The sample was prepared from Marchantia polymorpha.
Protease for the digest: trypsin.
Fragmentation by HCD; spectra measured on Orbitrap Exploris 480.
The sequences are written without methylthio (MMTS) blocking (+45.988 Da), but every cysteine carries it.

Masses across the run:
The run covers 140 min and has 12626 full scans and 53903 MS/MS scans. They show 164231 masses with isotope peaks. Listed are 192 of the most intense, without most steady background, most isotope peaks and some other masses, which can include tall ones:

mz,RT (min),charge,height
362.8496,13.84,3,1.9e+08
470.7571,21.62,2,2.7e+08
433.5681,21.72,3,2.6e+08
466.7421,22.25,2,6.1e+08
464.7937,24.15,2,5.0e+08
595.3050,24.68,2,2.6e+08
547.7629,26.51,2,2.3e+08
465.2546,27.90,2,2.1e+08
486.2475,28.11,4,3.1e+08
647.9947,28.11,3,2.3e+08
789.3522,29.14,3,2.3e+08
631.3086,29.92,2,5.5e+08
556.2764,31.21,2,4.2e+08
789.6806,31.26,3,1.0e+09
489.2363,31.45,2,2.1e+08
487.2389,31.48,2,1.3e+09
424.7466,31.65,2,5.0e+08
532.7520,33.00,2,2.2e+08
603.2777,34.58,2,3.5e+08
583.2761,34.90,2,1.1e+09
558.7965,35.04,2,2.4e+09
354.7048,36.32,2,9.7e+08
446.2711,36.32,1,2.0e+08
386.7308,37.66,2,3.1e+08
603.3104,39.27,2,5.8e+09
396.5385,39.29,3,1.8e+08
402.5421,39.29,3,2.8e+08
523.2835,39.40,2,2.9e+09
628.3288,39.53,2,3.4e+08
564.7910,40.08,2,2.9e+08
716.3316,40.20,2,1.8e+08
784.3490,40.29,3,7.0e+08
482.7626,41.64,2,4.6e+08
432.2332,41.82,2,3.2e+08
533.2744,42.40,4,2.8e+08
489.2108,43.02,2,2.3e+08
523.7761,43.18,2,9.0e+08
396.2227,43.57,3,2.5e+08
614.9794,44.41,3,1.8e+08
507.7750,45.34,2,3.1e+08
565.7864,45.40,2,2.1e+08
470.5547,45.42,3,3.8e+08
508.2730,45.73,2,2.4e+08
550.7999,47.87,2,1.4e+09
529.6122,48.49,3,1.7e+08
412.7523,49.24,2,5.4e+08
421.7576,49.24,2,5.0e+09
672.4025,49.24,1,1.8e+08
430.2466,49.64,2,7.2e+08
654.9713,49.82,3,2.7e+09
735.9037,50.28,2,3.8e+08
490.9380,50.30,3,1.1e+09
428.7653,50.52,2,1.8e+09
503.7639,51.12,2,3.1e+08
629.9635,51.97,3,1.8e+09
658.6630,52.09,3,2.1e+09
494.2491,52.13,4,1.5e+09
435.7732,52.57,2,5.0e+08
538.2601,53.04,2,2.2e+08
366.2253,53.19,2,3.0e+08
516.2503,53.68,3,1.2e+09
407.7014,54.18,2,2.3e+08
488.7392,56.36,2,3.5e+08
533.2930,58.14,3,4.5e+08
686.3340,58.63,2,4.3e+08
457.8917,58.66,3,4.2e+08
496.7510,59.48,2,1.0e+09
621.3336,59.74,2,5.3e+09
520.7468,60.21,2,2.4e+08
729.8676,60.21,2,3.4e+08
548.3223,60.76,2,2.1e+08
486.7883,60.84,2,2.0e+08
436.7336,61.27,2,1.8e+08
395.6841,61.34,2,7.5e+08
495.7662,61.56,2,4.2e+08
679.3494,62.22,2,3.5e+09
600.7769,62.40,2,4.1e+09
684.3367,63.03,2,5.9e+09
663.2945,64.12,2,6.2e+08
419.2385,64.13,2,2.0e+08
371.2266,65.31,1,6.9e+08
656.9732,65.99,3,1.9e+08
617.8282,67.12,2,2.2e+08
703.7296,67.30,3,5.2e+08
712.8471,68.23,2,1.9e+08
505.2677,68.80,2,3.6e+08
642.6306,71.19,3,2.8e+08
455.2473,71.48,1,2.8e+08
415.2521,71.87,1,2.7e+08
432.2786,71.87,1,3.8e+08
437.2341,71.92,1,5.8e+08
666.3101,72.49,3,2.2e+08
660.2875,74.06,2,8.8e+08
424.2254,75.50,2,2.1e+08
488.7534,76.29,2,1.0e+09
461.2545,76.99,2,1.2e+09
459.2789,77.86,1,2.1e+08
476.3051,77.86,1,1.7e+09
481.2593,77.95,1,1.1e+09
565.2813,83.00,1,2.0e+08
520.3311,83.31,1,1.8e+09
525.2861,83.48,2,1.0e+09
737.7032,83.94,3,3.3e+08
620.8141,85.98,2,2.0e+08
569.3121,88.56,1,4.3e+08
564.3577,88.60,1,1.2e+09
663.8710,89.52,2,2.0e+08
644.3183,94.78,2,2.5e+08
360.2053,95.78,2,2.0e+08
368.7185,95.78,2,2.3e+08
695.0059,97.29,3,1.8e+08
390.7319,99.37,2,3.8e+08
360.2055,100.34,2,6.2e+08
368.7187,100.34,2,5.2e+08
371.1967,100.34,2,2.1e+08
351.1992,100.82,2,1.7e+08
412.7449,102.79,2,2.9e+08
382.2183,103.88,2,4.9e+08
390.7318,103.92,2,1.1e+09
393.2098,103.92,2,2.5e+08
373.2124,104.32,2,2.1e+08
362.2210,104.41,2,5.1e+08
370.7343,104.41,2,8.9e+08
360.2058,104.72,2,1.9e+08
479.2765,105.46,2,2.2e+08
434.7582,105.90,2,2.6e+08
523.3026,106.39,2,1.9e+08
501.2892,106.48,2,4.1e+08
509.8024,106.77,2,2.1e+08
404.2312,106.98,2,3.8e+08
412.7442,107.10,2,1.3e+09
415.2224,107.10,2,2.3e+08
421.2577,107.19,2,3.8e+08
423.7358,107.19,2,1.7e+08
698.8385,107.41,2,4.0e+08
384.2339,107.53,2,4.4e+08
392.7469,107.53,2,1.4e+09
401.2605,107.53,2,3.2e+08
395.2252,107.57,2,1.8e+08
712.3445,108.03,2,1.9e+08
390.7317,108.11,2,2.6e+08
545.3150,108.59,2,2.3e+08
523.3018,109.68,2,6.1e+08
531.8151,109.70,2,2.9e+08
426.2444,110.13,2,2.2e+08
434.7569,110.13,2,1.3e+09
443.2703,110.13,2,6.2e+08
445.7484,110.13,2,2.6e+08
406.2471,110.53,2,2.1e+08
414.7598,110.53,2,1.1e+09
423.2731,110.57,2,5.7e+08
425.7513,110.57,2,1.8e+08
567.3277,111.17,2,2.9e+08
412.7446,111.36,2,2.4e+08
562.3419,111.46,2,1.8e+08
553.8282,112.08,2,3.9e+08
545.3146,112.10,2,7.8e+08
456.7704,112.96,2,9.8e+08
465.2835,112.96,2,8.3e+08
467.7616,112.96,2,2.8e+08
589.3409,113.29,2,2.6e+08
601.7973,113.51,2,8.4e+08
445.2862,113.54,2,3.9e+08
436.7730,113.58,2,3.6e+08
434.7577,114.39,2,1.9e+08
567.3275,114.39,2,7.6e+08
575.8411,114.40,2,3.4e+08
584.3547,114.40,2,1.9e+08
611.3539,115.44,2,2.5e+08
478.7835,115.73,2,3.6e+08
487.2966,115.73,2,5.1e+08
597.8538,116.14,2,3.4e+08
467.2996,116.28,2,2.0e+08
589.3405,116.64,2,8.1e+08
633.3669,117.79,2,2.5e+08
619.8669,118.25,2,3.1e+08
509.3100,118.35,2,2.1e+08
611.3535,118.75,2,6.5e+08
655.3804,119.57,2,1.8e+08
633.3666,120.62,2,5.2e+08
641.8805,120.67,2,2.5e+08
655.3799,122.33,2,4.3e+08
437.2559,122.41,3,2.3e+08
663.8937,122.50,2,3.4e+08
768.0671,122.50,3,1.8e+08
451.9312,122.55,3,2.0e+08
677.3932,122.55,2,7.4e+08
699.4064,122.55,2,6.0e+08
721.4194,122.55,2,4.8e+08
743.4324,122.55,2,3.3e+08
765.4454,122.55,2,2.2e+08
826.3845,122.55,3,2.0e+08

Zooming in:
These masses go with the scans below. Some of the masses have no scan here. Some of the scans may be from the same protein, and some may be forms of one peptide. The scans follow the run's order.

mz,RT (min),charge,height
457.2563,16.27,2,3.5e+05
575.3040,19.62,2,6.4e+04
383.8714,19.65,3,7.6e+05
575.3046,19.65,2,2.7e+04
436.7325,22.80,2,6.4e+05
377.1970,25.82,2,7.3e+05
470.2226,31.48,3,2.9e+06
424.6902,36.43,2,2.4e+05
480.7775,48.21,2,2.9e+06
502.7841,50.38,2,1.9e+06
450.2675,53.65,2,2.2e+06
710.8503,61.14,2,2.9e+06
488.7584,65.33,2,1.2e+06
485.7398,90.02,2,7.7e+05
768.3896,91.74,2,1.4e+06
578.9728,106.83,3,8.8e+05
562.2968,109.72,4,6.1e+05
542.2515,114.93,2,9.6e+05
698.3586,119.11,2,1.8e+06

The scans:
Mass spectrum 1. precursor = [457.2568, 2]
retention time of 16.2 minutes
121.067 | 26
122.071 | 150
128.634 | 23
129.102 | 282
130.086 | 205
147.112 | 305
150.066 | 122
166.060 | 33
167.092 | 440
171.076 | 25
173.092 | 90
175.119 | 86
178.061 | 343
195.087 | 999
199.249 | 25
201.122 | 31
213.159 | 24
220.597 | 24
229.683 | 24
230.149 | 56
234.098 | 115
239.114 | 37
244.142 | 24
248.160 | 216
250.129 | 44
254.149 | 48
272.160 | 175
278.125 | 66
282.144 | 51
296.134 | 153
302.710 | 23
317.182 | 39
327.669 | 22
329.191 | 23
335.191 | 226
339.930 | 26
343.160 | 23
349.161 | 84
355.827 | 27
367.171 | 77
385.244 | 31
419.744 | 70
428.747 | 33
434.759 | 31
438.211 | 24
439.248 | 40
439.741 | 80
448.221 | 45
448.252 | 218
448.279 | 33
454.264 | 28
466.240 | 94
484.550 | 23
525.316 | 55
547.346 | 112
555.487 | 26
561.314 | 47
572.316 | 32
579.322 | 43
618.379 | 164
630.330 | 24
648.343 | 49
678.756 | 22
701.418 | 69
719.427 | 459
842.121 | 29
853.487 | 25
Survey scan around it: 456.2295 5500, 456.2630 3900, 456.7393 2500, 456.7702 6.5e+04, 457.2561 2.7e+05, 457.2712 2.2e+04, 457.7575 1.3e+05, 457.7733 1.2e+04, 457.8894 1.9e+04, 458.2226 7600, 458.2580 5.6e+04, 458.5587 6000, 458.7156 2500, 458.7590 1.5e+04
Best match: GHTAVLSTK
Probability correct: 99%
Protein: Proteasome subunit beta (AXG93_4773s1480, A0A176WJY4)
Identified fragments:
* 129.102 = y1-H2O
* 130.086 = y1-NH3
* 147.112 = y1
* 167.092 = a2
* 173.092 = TA internal
* 195.087 = b2
* 201.122 = LS internal
* 213.159 = VL internal
* 230.149 = y2-H2O
* 239.114 = HT internal
* 248.160 = y2
* 254.149 = TAV-H2O internal
* 272.160 = TAV internal
* 278.125 = b3-H2O
* 296.134 = b3
* 317.182 = y3-H2O
* 335.191 = y3
* 349.161 = b4-H2O
* 367.171 = b4
* 385.244 = TAVL internal
* 419.744 = y8-H2O++
* 428.747 = y8++
* 448.252 = precursor-H2O++
* 448.279 = y4
* 466.240 = b5
* 547.346 = y5
* 561.314 = b6-H2O
* 579.322 = b6
* 618.379 = y6
* 648.343 = b7-H2O
* 701.418 = y7-H2O
* 719.427 = y7

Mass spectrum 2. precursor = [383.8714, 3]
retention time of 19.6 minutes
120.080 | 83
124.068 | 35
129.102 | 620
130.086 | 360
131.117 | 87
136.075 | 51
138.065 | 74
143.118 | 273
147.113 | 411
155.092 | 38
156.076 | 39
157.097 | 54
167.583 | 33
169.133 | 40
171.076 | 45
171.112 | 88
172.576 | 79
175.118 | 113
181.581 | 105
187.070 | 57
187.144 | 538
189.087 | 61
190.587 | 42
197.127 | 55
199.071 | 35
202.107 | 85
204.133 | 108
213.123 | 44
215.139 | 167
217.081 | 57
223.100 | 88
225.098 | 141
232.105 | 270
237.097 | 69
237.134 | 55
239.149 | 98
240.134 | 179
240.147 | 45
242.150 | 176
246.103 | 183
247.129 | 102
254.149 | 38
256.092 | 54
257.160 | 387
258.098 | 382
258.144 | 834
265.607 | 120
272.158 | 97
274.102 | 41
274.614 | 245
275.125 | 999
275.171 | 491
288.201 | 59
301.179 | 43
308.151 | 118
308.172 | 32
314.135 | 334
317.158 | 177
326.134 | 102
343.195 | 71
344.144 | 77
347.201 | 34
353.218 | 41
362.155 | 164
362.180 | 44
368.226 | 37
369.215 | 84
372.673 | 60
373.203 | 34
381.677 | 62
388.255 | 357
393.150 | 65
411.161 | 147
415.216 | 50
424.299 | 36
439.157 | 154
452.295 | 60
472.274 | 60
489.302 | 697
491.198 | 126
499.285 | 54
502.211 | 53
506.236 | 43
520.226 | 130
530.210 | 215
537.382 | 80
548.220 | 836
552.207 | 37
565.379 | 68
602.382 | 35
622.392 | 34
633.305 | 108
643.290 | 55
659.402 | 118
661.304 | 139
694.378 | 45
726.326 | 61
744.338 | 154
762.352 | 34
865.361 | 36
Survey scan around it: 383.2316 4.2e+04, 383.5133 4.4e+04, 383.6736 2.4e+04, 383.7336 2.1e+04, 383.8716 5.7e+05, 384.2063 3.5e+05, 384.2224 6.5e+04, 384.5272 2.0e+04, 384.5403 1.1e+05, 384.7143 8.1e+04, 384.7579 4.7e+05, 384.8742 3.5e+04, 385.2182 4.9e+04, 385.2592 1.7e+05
Best match: HHSEGITLQK
Probability correct: 99%
Protein: ABC transporter domain-containing protein (AXG93_1200s1780, A0A176WM44)
Identified fragments:
* 129.102 = y1-H2O
* 130.086 = y1-NH3
* 138.065 = b2++
* 143.118 = GI-CO internal
* 147.113 = y1
* 171.112 = GI internal
* 172.576 = b3-H2O++
* 181.581 = b3++
* 187.070 = EG internal
* 187.144 = IT-CO internal
* 189.087 = SE-CO internal
* 197.127 = IT-H2O internal
* 199.071 = SE-H2O internal
* 215.139 = IT internal
* 217.081 = SE internal
* 225.098 = HS internal
* 237.097 = b4-H2O++
* 242.150 = LQ internal
* 246.103 = b4++
* 247.129 = a2
* 254.149 = GIT-H2O internal
* 256.092 = SEG-H2O internal
* 257.160 = y2-H2O
* 258.144 = y2-NH3
* 265.607 = b5-H2O++
* 272.158 = GIT internal
* 274.102 = SEG internal
* 274.614 = b5++
* 275.125 = b2
* 275.171 = y2
* 343.195 = TLQ internal
* 344.144 = b3-H2O
* 362.155 = b3
* 372.673 = b7-H2O++
* 381.677 = b7++
* 388.255 = y3
* 411.161 = HSEG internal
* 472.274 = y4-NH3
* 489.302 = y4
* 491.198 = b4
* 520.226 = a5
* 530.210 = b5-H2O
* 548.220 = b5
* 602.382 = y5
* 633.305 = a6
* 643.290 = b6-H2O
* 659.402 = y6
* 661.304 = b6
* 744.338 = b7-H2O
* 762.352 = b7

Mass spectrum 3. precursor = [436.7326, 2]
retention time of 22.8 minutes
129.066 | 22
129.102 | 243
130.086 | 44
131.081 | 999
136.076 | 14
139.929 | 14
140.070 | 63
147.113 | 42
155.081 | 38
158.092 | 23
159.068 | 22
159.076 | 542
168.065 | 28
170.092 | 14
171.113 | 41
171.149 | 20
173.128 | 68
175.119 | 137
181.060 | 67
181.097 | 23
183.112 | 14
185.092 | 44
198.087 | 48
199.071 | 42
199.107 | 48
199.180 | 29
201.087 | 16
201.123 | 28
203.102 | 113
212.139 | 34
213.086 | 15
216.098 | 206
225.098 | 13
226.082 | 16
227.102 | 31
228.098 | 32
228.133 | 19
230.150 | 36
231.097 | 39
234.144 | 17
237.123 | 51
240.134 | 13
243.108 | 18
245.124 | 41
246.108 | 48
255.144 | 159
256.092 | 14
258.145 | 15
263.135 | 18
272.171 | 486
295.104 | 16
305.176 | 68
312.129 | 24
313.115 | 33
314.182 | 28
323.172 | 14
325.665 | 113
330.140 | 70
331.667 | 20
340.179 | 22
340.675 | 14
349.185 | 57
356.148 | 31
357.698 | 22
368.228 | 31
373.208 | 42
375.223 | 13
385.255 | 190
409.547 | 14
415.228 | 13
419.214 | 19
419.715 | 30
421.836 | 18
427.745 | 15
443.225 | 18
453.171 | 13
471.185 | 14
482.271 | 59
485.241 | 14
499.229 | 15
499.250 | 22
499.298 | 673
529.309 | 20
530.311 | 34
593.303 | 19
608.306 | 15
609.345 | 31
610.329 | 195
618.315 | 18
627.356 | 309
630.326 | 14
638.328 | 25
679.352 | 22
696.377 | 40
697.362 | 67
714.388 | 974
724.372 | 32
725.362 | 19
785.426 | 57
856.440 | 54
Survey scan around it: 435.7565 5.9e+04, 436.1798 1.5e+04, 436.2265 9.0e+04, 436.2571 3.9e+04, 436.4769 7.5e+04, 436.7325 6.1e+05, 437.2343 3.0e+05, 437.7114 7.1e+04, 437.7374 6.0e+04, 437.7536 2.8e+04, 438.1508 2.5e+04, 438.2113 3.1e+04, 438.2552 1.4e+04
Best match: SASQNLPR
Probability correct: 99%
Protein: ABC transporter domain-containing protein (AXG93_1200s1780, A0A176WM44)
Identified fragments:
* 131.081 = a2
* 158.092 = y1-NH3
* 159.076 = b2
* 175.119 = y1
* 198.087 = SQ-H2O internal
* 216.098 = SQ internal
* 228.098 = b3-H2O
* 228.133 = NL internal
* 243.108 = QN internal
* 246.108 = b3
* 255.144 = y2-NH3
* 272.171 = y2
* 312.129 = SQN-H2O internal
* 314.182 = y5++
* 330.140 = SQN internal
* 349.185 = y6-NH3++
* 357.698 = y6++
* 368.228 = y3-NH3
* 385.255 = y3
* 443.225 = SQNL internal
* 471.185 = b5-NH3
* 482.271 = y4-NH3
* 499.298 = y4
* 610.329 = y5-NH3
* 627.356 = y5
* 696.377 = y6-H2O
* 697.362 = y6-NH3
* 714.388 = y6
* 785.426 = y7

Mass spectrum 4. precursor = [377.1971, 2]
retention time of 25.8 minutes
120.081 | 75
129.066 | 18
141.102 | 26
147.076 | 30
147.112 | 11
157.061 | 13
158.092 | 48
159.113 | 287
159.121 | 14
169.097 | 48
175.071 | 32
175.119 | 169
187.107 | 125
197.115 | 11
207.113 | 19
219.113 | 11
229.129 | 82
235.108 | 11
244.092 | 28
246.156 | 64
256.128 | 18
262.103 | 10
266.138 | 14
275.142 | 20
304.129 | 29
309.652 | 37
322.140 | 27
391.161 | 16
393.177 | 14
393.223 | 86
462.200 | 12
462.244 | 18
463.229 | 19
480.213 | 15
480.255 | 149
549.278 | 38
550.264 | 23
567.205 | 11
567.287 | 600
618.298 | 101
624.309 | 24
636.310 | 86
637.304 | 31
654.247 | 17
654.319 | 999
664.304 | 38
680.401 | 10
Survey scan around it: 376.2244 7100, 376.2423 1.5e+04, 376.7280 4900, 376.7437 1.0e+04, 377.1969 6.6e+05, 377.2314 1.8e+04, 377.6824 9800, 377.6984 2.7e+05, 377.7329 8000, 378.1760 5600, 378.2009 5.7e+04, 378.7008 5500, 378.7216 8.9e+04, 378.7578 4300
Best match: VSSSFAR
Probability correct: 99%
Protein: ABC transporter domain-containing protein (AXG93_1200s1780, A0A176WM44)
Identified fragments:
* 120.081 = Imm-F
* 147.076 = SS-CO internal
* 157.061 = SS-H2O internal
* 158.092 = y1-NH3
* 159.113 = a2
* 169.097 = b2-H2O
* 175.071 = SS internal
* 175.119 = y1
* 187.107 = b2
* 207.113 = SF-CO internal
* 219.113 = FA internal
* 229.129 = y2-NH3
* 235.108 = SF internal
* 244.092 = SSS-H2O internal
* 246.156 = y2
* 256.128 = b3-H2O
* 262.103 = SSS internal
* 275.142 = y5-H2O++
* 304.129 = SSF-H2O internal
* 322.140 = SSF internal
* 393.177 = SSFA internal
* 393.223 = y3
* 462.244 = y4-H2O
* 463.229 = y4-NH3
* 480.255 = y4
* 549.278 = y5-H2O
* 550.264 = y5-NH3
* 567.287 = y5
* 636.310 = y6-H2O
* 654.319 = y6

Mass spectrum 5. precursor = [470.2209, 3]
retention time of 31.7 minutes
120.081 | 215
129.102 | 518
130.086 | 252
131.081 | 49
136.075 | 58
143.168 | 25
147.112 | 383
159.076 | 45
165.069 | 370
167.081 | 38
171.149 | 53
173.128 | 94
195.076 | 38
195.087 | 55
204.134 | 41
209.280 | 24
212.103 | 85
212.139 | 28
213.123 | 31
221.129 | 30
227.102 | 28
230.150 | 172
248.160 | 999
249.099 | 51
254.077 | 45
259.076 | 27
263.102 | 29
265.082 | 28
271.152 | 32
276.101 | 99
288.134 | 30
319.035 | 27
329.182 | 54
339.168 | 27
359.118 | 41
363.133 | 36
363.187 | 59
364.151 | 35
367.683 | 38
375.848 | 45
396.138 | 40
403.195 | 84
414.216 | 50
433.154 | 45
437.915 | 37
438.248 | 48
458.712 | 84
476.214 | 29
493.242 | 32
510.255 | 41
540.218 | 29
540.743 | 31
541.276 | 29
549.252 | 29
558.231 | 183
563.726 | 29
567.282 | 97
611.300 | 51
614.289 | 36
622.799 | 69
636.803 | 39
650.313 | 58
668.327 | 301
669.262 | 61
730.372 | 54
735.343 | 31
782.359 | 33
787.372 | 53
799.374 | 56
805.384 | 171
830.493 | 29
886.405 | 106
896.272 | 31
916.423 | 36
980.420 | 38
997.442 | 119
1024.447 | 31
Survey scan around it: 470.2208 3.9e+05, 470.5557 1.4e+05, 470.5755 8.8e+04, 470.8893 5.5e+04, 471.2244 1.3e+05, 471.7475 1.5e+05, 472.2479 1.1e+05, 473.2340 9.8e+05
Best match: M[+15.9949]QSLQHGTFDTK
Probability correct: 99%
Protein: Brix domain-containing protein (AXG93_3309s1420, A0A176W6F4)
Identified fragments:
* 120.081 = Imm-F
* 129.102 = y1-H2O
* 130.086 = y1-NH3
* 131.081 = GT-CO internal
* 147.112 = y1
* 159.076 = GT internal
* 195.087 = HG internal
* 212.103 = b2-CH4SO
* 230.150 = y2-H2O
* 248.160 = y2
* 259.076 = b2-NH3
* 263.102 = FD internal
* 276.101 = b2
* 329.182 = QSL internal
* 363.133 = b3
* 363.187 = y3
* 364.151 = TFD internal
* 403.195 = y7++
* 458.712 = y8-NH3++
* 476.214 = b4
* 510.255 = y4
* 567.282 = y10++
* 611.300 = y5
* 622.799 = y11-NH3++
* 650.313 = y6-H2O
* 668.327 = y6
* 787.372 = y7-H2O
* 805.384 = y7
* 916.423 = y8-NH3

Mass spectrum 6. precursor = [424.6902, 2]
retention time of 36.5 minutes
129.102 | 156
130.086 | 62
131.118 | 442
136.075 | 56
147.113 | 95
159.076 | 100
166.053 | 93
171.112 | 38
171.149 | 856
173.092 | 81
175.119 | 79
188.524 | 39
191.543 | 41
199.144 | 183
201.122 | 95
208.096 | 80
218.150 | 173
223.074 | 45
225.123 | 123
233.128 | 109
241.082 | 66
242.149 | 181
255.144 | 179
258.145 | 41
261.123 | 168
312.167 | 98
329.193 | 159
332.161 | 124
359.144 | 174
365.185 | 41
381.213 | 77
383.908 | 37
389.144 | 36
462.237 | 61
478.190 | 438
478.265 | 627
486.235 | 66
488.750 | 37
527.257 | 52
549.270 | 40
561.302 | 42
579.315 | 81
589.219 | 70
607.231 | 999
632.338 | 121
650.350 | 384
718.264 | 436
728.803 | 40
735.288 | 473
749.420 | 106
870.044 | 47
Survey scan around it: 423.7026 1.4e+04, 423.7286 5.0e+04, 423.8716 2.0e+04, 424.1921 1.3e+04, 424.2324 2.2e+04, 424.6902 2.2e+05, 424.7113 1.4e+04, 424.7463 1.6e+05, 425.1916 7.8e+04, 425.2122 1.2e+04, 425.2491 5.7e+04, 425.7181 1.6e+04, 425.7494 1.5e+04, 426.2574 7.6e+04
Best match: LQECGPR
Probability correct: 98%
Protein: Brix domain-containing protein (AXG93_3309s1420, A0A176W6F4)
Identified fragments:
* 175.119 = y1
* 225.123 = b2-NH3
* 242.149 = b2
* 255.144 = y2-NH3
* 312.167 = y3-NH3
* 329.193 = y3
* 359.144 = y6-H2O++
* 478.190 = y4
* 589.219 = y5-H2O
* 607.231 = y5
* 718.264 = y6-NH3
* 735.288 = y6

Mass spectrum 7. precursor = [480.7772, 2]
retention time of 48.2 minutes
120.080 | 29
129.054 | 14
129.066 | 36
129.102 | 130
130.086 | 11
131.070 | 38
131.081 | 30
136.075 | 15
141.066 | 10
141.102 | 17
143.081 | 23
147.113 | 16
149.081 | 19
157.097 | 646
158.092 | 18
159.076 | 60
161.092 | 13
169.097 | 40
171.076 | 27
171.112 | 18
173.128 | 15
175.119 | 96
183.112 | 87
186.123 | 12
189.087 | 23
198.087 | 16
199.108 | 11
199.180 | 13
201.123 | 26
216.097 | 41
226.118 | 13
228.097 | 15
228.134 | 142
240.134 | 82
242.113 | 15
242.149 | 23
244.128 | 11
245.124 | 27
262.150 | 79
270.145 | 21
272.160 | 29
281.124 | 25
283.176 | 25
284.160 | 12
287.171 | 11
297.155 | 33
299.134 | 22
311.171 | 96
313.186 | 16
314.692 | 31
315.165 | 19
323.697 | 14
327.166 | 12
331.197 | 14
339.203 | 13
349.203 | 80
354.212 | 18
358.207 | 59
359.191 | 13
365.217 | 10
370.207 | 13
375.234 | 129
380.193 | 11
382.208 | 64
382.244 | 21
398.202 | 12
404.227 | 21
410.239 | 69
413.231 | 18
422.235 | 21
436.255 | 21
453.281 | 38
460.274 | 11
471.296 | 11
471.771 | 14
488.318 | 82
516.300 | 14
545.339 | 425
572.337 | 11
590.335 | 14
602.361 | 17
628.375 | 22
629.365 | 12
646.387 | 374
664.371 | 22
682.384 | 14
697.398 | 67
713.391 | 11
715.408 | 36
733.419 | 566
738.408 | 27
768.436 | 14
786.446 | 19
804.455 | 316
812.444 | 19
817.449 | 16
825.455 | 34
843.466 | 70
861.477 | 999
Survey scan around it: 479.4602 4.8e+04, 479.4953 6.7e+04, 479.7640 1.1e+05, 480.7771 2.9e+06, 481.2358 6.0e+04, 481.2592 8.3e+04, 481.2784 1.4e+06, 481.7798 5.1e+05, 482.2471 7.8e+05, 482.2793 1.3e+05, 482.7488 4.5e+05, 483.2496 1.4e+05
Best match: VGASTGLLSR
Probability correct: 99%
Protein: ABC transporter domain-containing protein (AXG93_1200s1780, A0A176WM44)
Identified fragments:
* 129.066 = GA internal
* 129.102 = a2
* 131.081 = AS-CO internal
* 141.066 = AS-H2O internal
* 157.097 = b2
* 158.092 = y1-NH3
* 159.076 = AS internal
* 161.092 = ST-CO internal
* 171.076 = ST-H2O internal
* 171.112 = GL internal
* 173.128 = LS-CO internal
* 175.119 = y1
* 183.112 = LS-H2O internal
* 189.087 = ST internal
* 198.087 = GAS-H2O internal
* 201.123 = LS internal
* 216.097 = GAS internal
* 228.134 = b3
* 245.124 = y2-NH3
* 262.150 = y2
* 272.160 = TGL internal
* 287.171 = a4
* 297.155 = b4-H2O
* 314.692 = y6-H2O++
* 315.165 = b4
* 323.697 = y6++
* 358.207 = y3-NH3
* 359.191 = STGL internal
* 375.234 = y3
* 398.202 = b5-H2O
* 422.235 = y9-H2O++
* 471.296 = y4-NH3
* 471.771 = precursor-H2O++
* 488.318 = y4
* 545.339 = y5
* 628.375 = y6-H2O
* 629.365 = y6-NH3
* 646.387 = y6
* 715.408 = y7-H2O
* 733.419 = y7
* 804.455 = y8
* 843.466 = y9-H2O
* 861.477 = y9

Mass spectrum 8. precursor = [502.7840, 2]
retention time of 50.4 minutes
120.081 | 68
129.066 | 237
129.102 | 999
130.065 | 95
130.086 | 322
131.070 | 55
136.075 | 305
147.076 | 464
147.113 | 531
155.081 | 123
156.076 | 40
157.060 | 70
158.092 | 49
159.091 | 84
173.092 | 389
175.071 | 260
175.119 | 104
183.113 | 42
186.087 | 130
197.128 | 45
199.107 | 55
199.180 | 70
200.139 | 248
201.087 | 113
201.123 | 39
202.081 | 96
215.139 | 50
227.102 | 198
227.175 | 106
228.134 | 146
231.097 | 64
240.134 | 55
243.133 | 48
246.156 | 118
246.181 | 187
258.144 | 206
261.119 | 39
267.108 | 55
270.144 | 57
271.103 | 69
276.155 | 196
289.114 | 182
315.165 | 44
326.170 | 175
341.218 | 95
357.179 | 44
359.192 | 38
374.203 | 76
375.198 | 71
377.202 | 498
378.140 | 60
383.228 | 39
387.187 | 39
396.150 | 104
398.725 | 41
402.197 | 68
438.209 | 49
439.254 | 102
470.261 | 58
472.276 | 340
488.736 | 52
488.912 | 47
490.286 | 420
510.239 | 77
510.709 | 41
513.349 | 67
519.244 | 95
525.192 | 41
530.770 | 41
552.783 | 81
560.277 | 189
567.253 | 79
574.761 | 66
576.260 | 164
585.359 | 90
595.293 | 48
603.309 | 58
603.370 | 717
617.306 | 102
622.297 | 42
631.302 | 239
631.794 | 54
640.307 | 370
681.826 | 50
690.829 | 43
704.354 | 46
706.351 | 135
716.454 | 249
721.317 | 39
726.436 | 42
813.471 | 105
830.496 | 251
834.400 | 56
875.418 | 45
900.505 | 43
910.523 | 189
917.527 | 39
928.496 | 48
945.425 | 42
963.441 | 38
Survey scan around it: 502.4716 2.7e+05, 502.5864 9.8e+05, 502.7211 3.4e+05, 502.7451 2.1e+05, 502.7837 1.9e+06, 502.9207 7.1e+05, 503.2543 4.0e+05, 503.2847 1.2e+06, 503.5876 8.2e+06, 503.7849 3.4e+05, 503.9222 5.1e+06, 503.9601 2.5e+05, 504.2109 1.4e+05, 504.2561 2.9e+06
Best match: SSNILLTEK
Probability correct: 99%
Protein: Protein kinase domain-containing protein (AXG93_3472s1040, A0A176WN19)
Identified fragments:
* 129.102 = y1-H2O
* 130.086 = y1-NH3
* 147.076 = a2
* 147.113 = y1
* 157.060 = b2-H2O
* 175.071 = b2
* 258.144 = y2-H2O
* 261.119 = a3
* 271.103 = b3-H2O
* 276.155 = y2
* 289.114 = b3
* 315.165 = SNI internal
* 341.218 = NIL internal
* 359.192 = y3-H2O
* 374.203 = a4
* 377.202 = y3
* 402.197 = b4
* 472.276 = y4-H2O
* 490.286 = y4
* 585.359 = y5-H2O
* 603.370 = y5
* 716.454 = y6
* 813.471 = y7-NH3
* 830.496 = y7
* 900.505 = y8-NH3
* 917.527 = y8

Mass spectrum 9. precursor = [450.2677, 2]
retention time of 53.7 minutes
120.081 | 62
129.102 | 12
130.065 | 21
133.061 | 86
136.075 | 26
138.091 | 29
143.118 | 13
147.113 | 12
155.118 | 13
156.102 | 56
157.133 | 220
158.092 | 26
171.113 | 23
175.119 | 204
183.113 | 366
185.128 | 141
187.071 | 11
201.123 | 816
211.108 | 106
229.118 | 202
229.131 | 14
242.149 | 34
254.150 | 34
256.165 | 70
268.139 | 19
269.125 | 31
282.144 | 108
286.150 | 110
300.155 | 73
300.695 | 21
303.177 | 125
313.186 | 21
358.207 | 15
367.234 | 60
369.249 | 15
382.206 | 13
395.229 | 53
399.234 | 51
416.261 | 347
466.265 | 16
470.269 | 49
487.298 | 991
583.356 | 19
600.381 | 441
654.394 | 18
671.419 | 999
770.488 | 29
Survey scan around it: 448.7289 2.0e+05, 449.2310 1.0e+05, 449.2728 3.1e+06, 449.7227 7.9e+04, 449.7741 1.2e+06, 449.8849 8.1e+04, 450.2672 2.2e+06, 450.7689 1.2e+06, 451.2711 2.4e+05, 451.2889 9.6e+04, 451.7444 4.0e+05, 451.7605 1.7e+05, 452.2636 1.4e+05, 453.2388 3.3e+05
Best match: EVALALQR
Probability correct: 99%
Protein: LIMR family protein (AXG93_509s1440, A0A176WAR0)
Identified fragments:
* 143.118 = VA-CO internal
* 157.133 = AL-CO internal
* 158.092 = y1-NH3
* 171.113 = VA internal
* 175.119 = y1
* 185.128 = AL internal
* 201.123 = a2
* 211.108 = b2-H2O
* 229.118 = b2
* 242.149 = LQ internal
* 256.165 = ALA internal
* 282.144 = b3-H2O
* 286.150 = y2-NH3
* 300.155 = b3
* 300.695 = y5++
* 303.177 = y2
* 313.186 = ALQ internal
* 369.249 = ALAL internal
* 395.229 = b4-H2O
* 399.234 = y3-NH3
* 416.261 = y3
* 466.265 = b5-H2O
* 470.269 = y4-NH3
* 487.298 = y4
* 583.356 = y5-NH3
* 600.381 = y5
* 654.394 = y6-NH3
* 671.419 = y6
* 770.488 = y7

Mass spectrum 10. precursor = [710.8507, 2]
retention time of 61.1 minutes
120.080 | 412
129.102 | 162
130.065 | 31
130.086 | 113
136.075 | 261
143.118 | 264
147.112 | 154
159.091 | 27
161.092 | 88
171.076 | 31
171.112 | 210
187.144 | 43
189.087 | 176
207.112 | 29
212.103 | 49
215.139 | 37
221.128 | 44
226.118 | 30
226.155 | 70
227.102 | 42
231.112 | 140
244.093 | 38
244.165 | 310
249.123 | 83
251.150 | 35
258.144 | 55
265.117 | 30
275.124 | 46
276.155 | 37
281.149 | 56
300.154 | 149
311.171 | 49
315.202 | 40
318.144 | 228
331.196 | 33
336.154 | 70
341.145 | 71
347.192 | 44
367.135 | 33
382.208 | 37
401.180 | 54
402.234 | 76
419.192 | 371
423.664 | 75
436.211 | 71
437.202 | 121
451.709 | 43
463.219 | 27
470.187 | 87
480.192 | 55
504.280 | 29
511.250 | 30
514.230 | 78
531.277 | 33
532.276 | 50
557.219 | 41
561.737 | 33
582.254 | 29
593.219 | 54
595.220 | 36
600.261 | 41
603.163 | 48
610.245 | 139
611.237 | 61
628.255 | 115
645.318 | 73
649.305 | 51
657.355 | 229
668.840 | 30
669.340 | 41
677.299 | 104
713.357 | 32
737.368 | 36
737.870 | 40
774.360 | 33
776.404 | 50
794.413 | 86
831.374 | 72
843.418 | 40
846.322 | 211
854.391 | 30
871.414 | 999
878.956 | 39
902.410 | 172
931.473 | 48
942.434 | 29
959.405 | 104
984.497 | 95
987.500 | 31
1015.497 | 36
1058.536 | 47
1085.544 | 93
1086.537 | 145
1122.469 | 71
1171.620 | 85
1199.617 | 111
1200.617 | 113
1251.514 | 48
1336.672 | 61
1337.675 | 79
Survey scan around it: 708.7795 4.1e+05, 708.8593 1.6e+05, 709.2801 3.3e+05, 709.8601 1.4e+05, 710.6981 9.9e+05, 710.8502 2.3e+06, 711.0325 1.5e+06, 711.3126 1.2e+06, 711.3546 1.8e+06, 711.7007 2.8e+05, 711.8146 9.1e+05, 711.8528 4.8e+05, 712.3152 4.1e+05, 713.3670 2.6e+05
Best match: TSFTIPENESAPK
Probability correct: 99%
Protein: ABC transporter domain-containing protein (AXG93_1200s1780, A0A176WM44)
Identified fragments:
* 120.080 = Imm-F
* 129.102 = y1-H2O
* 130.086 = y1-NH3
* 147.112 = y1
* 161.092 = a2
* 171.076 = b2-H2O
* 189.087 = b2
* 226.155 = y2-H2O
* 244.165 = y2
* 315.202 = y3
* 318.144 = b3-H2O
* 336.154 = b3
* 341.145 = PEN internal
* 402.234 = y4
* 419.192 = b4-H2O
* 436.211 = y8++
* 437.202 = b4
* 470.187 = PENE internal
* 531.277 = y5
* 532.276 = b5-H2O
* 557.219 = PENES internal
* 628.255 = PENESA internal
* 645.318 = y6
* 774.360 = y7
* 854.391 = y8-NH3
* 871.414 = y8
* 984.497 = y9
* 1085.544 = y10
Probably mixed in: RDQNYPGAIAIHHPNVAEK/3 at m/z 710.70, with y2 276.155, y3 347.192, y6 657.355, b5 677.299, y7 794.413, b7 831.374, b8 902.410, y8 931.473, b9 1015.497, b10 1086.537, b11 1199.617, b12 1336.672

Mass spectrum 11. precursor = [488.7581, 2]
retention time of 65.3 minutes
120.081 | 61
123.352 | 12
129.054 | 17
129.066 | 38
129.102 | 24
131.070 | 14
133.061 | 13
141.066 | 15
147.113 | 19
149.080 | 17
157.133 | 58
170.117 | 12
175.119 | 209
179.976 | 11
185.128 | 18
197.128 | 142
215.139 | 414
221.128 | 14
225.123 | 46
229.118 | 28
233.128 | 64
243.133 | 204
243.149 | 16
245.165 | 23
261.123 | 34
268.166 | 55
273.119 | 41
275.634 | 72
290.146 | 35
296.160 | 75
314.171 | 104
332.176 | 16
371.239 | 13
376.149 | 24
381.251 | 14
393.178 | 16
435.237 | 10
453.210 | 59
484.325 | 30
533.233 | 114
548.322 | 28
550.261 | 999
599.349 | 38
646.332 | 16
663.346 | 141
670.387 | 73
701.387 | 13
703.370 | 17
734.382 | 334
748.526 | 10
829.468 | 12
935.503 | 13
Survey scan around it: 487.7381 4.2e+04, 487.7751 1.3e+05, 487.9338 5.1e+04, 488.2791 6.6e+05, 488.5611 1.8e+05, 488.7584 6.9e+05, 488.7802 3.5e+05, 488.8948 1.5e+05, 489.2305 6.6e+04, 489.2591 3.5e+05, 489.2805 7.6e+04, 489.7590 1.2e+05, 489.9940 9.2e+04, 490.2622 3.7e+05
Best match: ELAIPYDR
Probability correct: 99%
Protein: ABC transporter domain-containing protein (AXG93_1200s1780, A0A176WM44)
Identified fragments:
* 157.133 = LA-CO internal
* 175.119 = y1
* 185.128 = LA internal
* 215.139 = a2
* 225.123 = b2-H2O
* 233.128 = PY-CO internal
* 243.133 = b2
* 261.123 = PY internal
* 273.119 = y2-NH3
* 275.634 = y4++
* 290.146 = y2
* 296.160 = b3-H2O
* 314.171 = b3
* 332.176 = y5++
* 376.149 = PYD internal
* 453.210 = y3
* 533.233 = y4-NH3
* 550.261 = y4
* 663.346 = y5
* 734.382 = y6

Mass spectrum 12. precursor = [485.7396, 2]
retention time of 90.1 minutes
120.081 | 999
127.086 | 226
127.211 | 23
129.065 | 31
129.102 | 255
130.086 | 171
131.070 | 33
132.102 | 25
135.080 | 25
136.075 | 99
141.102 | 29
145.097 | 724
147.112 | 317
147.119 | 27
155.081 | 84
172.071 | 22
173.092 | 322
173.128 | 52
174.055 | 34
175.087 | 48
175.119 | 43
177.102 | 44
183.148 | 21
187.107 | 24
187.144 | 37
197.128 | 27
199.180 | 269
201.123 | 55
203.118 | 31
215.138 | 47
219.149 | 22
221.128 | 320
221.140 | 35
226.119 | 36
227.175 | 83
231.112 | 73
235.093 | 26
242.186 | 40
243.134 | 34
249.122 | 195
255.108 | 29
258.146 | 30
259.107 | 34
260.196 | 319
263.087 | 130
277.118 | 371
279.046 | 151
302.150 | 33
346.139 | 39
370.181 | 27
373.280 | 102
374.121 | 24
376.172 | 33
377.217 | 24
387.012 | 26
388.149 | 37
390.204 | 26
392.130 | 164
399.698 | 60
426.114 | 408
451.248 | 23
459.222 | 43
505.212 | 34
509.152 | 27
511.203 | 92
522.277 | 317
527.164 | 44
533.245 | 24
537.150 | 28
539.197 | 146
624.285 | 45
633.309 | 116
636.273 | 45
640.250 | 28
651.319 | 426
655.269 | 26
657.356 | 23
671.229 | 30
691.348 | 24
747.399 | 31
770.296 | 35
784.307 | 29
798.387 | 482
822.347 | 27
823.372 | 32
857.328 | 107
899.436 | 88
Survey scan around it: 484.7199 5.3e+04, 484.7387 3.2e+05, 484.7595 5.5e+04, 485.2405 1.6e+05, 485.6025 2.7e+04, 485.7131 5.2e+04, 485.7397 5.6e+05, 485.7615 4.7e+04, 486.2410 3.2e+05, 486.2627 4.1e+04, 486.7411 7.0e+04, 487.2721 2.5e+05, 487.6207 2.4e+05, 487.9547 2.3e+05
Best match: ATFECLLK
Probability correct: 99%
Protein: Small ribosomal subunit protein uS5 (AXG93_1390s1030, A0A176W7S6)
Identified fragments:
* 120.081 = Imm-F
* 129.102 = y1-H2O
* 130.086 = y1-NH3
* 145.097 = a2
* 147.112 = y1
* 155.081 = b2-H2O
* 173.092 = b2
* 199.180 = LL-CO internal
* 221.128 = TF-CO internal
* 227.175 = LL internal
* 231.112 = TF-H2O internal
* 235.093 = CL-CO internal
* 242.186 = y2-H2O
* 249.122 = TF internal
* 259.107 = FE-H2O internal
* 260.196 = y2
* 263.087 = CL internal
* 277.118 = FE internal
* 279.046 = EC internal
* 302.150 = b3-H2O
* 373.280 = y3
* 374.121 = ECL-H2O internal
* 376.172 = CLL internal
* 392.130 = ECL internal
* 399.698 = y6++
* 426.114 = FEC internal
* 505.212 = ECLL internal
* 522.277 = y4
* 527.164 = TFEC internal
* 539.197 = FECL internal
* 633.309 = y5-H2O
* 651.319 = y5
* 798.387 = y6
* 899.436 = y7

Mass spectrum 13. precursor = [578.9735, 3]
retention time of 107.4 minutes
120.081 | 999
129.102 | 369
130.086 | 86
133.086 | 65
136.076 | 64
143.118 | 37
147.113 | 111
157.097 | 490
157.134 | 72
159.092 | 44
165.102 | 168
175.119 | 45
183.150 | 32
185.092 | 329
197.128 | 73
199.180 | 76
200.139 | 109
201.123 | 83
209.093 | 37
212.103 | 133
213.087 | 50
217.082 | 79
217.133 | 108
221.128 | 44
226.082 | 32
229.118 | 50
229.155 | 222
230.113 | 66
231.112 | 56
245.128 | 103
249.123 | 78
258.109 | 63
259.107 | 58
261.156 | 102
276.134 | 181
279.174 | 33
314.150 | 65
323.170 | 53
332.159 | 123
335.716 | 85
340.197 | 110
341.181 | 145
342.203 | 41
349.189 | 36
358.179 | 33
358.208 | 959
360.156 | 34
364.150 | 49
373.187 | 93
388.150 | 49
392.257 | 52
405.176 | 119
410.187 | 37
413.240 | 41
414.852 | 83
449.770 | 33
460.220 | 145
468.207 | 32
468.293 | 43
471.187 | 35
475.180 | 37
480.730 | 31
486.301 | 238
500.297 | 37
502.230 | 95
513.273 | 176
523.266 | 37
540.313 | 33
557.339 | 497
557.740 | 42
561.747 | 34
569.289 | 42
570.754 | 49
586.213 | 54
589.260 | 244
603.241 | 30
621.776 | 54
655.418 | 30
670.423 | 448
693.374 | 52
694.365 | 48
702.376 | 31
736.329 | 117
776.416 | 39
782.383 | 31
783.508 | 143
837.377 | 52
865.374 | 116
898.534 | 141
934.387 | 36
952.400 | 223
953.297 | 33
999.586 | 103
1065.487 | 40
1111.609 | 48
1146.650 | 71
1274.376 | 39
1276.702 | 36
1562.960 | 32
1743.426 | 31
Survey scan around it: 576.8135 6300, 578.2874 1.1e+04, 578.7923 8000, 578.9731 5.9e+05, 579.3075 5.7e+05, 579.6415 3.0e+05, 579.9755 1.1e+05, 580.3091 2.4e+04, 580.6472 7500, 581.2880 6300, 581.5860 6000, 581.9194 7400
Best match: SPFQEFTDLLAKPNK
Probability correct: 95%
Protein: Small ribosomal subunit protein uS5 (AXG93_1390s1030, A0A176W7S6)
Identified fragments:
* 120.081 = Imm-F
* 129.102 = y1-H2O
* 130.086 = y1-NH3
* 147.113 = y1
* 157.097 = a2
* 185.092 = b2
* 200.139 = AK internal
* 201.123 = DL-CO internal
* 212.103 = PN internal
* 217.082 = TD internal
* 217.133 = PF-CO internal
* 221.128 = FT-CO internal
* 229.118 = DL internal
* 230.113 = QE-CO internal
* 231.112 = FT-H2O internal
* 245.128 = PF internal
* 249.123 = FT internal
* 258.109 = QE internal
* 261.156 = y2
* 276.134 = FQ internal
* 279.174 = y5++
* 314.150 = b3-H2O
* 332.159 = b3
* 335.716 = y6++
* 340.197 = y3-H2O
* 341.181 = y3-NH3
* 342.203 = DLL internal
* 358.208 = y3
* 364.150 = FTD internal
* 373.187 = PFQ internal
* 392.257 = y7++
* 405.176 = FQE internal
* 413.240 = DLLA internal
* 449.770 = y8++
* 460.220 = b4
* 468.293 = y4-H2O
* 486.301 = y4
* 500.297 = y9++
* 502.230 = PFQE internal
* 540.313 = y5-NH3
* 557.339 = y5
* 589.260 = b5
* 670.423 = y6
* 693.374 = y12-H2O++
* 702.376 = y12++
* 736.329 = b6
* 783.508 = y7
* 837.377 = b7
* 898.534 = y8
* 934.387 = b8-H2O
* 952.400 = b8
* 999.586 = y9
* 1065.487 = b9
* 1146.650 = y10

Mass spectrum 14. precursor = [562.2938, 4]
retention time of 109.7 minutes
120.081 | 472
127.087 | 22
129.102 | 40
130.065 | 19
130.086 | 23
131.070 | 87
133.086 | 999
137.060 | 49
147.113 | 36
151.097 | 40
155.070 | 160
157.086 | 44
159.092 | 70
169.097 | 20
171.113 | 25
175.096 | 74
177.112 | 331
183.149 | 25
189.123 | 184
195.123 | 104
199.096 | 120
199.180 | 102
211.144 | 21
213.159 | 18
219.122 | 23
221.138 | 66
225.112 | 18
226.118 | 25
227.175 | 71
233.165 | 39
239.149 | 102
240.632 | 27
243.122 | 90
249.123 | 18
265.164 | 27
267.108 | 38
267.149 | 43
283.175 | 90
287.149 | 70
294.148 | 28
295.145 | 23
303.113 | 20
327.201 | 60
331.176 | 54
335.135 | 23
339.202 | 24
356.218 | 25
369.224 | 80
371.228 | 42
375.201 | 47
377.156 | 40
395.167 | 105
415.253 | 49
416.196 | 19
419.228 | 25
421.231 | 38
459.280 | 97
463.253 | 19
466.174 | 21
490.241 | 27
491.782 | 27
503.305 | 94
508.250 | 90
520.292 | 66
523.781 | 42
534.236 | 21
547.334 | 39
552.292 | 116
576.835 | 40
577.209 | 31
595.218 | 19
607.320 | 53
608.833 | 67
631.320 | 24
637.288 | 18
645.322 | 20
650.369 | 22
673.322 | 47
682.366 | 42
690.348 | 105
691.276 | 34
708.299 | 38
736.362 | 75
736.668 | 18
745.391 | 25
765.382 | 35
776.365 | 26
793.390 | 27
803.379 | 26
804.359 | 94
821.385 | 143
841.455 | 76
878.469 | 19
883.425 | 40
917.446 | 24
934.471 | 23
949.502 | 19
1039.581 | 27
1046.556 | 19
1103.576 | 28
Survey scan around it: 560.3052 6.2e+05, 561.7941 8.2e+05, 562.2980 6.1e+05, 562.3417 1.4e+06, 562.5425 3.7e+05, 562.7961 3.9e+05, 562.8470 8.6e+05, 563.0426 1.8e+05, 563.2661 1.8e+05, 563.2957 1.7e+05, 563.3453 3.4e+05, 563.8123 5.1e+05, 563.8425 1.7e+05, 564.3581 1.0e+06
Best match: EHQIVEFFLGPALKDEVM[+15.9949]K
Probability correct: 99%
Protein: Small ribosomal subunit protein uS5 (AXG93_1390s1030, A0A176W7S6)
Identified fragments:
* 120.081 = Imm-F
* 129.102 = y1-H2O
* 130.086 = y1-NH3
* 147.113 = y1
* 226.118 = GPA internal
* 267.108 = b2
* 294.148 = y2
* 339.202 = LGPA internal
* 377.156 = b3-H2O
* 395.167 = b3
* 490.241 = b4-H2O
* 491.782 = y9-CH4SO++
* 508.250 = b4
* 520.292 = y10-CH4SO++
* 523.781 = y9++
* 552.292 = y10++
* 576.835 = y11-CH4SO++
* 607.320 = b5
* 608.833 = y11++
* 637.288 = y5
* 650.369 = y12-CH4SO++
* 682.366 = y12++
* 736.362 = b6
* 765.382 = y6
* 878.469 = y7
* 883.425 = b7
* 949.502 = y8
* 1039.581 = y10-CH4SO
* 1046.556 = y9
* 1103.576 = y10

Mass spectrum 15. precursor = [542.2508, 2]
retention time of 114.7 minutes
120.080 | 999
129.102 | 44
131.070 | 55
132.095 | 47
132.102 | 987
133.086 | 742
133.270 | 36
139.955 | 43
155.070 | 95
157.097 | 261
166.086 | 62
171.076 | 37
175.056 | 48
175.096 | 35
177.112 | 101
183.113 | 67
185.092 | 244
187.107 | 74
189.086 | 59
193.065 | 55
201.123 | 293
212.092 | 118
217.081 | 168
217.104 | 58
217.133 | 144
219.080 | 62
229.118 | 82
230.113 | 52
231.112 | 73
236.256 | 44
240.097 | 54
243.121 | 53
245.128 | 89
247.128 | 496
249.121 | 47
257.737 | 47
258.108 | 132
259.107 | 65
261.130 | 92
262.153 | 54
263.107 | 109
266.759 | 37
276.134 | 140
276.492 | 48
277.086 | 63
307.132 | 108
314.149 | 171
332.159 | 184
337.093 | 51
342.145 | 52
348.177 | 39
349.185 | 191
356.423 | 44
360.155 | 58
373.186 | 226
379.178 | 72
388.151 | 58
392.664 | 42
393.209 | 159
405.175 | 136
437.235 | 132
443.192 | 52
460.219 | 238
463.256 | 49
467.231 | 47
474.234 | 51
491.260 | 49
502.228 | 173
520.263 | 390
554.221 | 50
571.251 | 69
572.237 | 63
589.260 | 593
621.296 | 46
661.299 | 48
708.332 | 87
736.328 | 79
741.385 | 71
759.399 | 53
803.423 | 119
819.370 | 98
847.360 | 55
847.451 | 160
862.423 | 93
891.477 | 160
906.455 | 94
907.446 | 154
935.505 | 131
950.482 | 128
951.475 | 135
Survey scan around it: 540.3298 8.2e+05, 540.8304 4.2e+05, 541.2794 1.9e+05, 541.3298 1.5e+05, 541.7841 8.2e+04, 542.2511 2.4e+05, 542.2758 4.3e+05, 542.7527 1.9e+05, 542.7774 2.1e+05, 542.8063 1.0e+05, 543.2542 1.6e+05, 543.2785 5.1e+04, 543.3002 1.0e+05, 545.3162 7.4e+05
Compared with scan 13, the neutral mass is about 651.41 Da lighter. The peaks in common include scan 13's b2, b3, b4, b5 and b6. Moved by the same mass: that scan's y7 to 132.102 (y1 here), y8 to 247.128 (y2 here), y9 to 348.177 (y3 here).
Best match: SPFQEFTDL
Probability correct: 99%
Protein: Small ribosomal subunit protein uS5 (AXG93_1390s1030, A0A176W7S6)
Identified fragments:
* 120.080 = Imm-F
* 132.102 = y1
* 157.097 = a2
* 185.092 = b2
* 229.118 = y2-H2O
* 247.128 = y2
* 314.149 = b3-H2O
* 332.159 = b3
* 348.177 = y3
* 373.186 = PFQ internal
* 405.175 = FQE internal
* 443.192 = b4-NH3
* 460.219 = b4
* 502.228 = PFQE internal
* 571.251 = b5-H2O
* 572.237 = b5-NH3
* 589.260 = b5
* 708.332 = a6
* 736.328 = b6
* 819.370 = b7-H2O

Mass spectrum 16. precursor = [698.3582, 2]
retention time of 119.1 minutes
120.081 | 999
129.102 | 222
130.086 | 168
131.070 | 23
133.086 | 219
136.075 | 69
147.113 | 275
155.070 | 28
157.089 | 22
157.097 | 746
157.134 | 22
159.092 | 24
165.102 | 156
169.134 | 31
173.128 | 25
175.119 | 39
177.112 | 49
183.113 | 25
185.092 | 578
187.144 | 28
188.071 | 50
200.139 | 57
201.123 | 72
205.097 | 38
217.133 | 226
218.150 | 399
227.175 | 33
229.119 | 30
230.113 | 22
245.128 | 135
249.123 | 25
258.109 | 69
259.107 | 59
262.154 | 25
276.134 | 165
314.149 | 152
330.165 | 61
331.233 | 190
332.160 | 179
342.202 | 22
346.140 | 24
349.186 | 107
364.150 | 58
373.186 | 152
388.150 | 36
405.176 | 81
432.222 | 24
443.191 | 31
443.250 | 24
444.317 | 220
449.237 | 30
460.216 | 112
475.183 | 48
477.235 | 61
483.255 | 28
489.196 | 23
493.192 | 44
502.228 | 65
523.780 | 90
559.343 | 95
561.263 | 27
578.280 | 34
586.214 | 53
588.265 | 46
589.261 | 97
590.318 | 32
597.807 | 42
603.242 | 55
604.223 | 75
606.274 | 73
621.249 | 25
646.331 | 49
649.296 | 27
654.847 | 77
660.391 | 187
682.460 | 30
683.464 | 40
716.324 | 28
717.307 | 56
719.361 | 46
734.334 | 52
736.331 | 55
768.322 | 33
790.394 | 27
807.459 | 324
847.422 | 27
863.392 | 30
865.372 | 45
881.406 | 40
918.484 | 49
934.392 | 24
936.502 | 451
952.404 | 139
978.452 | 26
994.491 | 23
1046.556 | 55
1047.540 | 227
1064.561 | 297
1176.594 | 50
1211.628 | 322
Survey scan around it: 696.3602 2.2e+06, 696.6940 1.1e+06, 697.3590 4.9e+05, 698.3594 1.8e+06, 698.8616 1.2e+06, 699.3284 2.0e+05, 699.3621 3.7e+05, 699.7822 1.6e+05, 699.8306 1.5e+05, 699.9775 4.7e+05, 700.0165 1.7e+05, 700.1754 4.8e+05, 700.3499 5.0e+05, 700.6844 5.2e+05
Compared with scan 15, this peptide measures about 312.21 Da heavier. Shared peaks include scan 15's b2, b3, b4, b5 and b6. Shifted by that mass: that scan's y1 to 444.317 (y4 here), y2 to 559.343 (y5 here), y3 to 660.391 (y6 here).
Best match: SPFQEFTDLLAK
Probability correct: 99%
Protein: Small ribosomal subunit protein uS5 (AXG93_1390s1030, A0A176W7S6)
Identified fragments:
* 120.081 = Imm-F
* 129.102 = y1-H2O
* 130.086 = y1-NH3
* 147.113 = y1
* 157.097 = a2
* 185.092 = b2
* 200.139 = y2-H2O
* 201.123 = y2-NH3
* 217.133 = PF-CO internal
* 218.150 = y2
* 227.175 = LL internal
* 229.119 = DL internal
* 230.113 = QE-CO internal
* 245.128 = PF internal
* 249.123 = FT internal
* 258.109 = QE internal
* 276.134 = FQ internal
* 314.149 = b3-H2O
* 330.165 = TDL internal
* 331.233 = y3
* 332.160 = b3
* 342.202 = DLL internal
* 346.140 = FTD-H2O internal
* 364.150 = FTD internal
* 373.186 = PFQ internal
* 405.176 = FQE internal
* 432.222 = a4
* 443.191 = b4-NH3
* 443.250 = TDLL internal
* 444.317 = y4
* 460.216 = b4
* 477.235 = FTDL internal
* 493.192 = EFTD internal
* 502.228 = PFQE internal
* 523.780 = y9-H2O++
* 559.343 = y5
* 561.263 = a5
* 589.261 = b5
* 597.807 = y10-NH3++
* 646.331 = y11-NH3++
* 649.296 = PFQEF internal
* 654.847 = y11++
* 660.391 = y6
* 736.331 = b6
* 807.459 = y7
* 918.484 = y8-H2O
* 934.392 = b8-H2O
* 936.502 = y8
* 952.404 = b8
* 1046.556 = y9-H2O
* 1047.540 = y9-NH3
* 1064.561 = y9
* 1211.628 = y10

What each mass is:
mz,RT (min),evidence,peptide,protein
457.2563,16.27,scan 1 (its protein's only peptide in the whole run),GHTAVLSTK,Proteasome subunit beta (A0A176WJY4) (rests on one peptide)
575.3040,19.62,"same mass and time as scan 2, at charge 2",HHSEGITLQK,ABC transporter domain-containing protein (A0A176WM44)
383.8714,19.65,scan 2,HHSEGITLQK,ABC transporter domain-containing protein (A0A176WM44)
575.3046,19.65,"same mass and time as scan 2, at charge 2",HHSEGITLQK,ABC transporter domain-containing protein (A0A176WM44)
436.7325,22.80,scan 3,SASQNLPR,ABC transporter domain-containing protein (A0A176WM44)
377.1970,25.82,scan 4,VSSSFAR,ABC transporter domain-containing protein (A0A176WM44)
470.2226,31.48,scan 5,M[+15.9949]QSLQHGTFDTK,Brix domain-containing protein (A0A176W6F4)
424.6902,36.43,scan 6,LQECGPR,Brix domain-containing protein (A0A176W6F4)
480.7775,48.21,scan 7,VGASTGLLSR,ABC transporter domain-containing protein (A0A176WM44)
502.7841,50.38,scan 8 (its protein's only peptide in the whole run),SSNILLTEK,Protein kinase domain-containing protein (A0A176WN19) (rests on one peptide)
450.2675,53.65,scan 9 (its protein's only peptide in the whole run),EVALALQR,LIMR family protein (A0A176WAR0) (rests on one peptide)
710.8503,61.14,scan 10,TSFTIPENESAPK,ABC transporter domain-containing protein (A0A176WM44)
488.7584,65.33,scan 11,ELAIPYDR,ABC transporter domain-containing protein (A0A176WM44)
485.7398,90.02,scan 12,ATFECLLK,Small ribosomal subunit protein uS5 (A0A176W7S6)
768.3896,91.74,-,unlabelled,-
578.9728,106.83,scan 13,SPFQEFTDLLAKPNK,Small ribosomal subunit protein uS5 (A0A176W7S6)
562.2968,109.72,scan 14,EHQIVEFFLGPALKDEVM[+15.9949]K,Small ribosomal subunit protein uS5 (A0A176W7S6)
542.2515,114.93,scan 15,SPFQEFTDL,Small ribosomal subunit protein uS5 (A0A176W7S6)
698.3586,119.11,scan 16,SPFQEFTDLLAK,Small ribosomal subunit protein uS5 (A0A176W7S6)

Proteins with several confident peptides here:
- Scans 2, 3, 4, 7, 10 and 11: 6 peptides of ABC transporter domain-containing protein (AXG93_1200s1780, A0A176WM44). These scans cover residues 500-517, 830-847, 860-872 and 889-895 of its 1566 residues.
- Scans 5 and 6: 2 peptides of Brix domain-containing protein (AXG93_3309s1420, A0A176W6F4). These scans cover residues 309-315 and 320-331 of its 352 residues.
- Scans 12, 13, 14, 15 and 16: 5 peptides of Small ribosomal subunit protein uS5 (AXG93_1390s1030, A0A176W7S6). These scans cover residues 79-97, 509-516 and 534-548 of its 561 residues.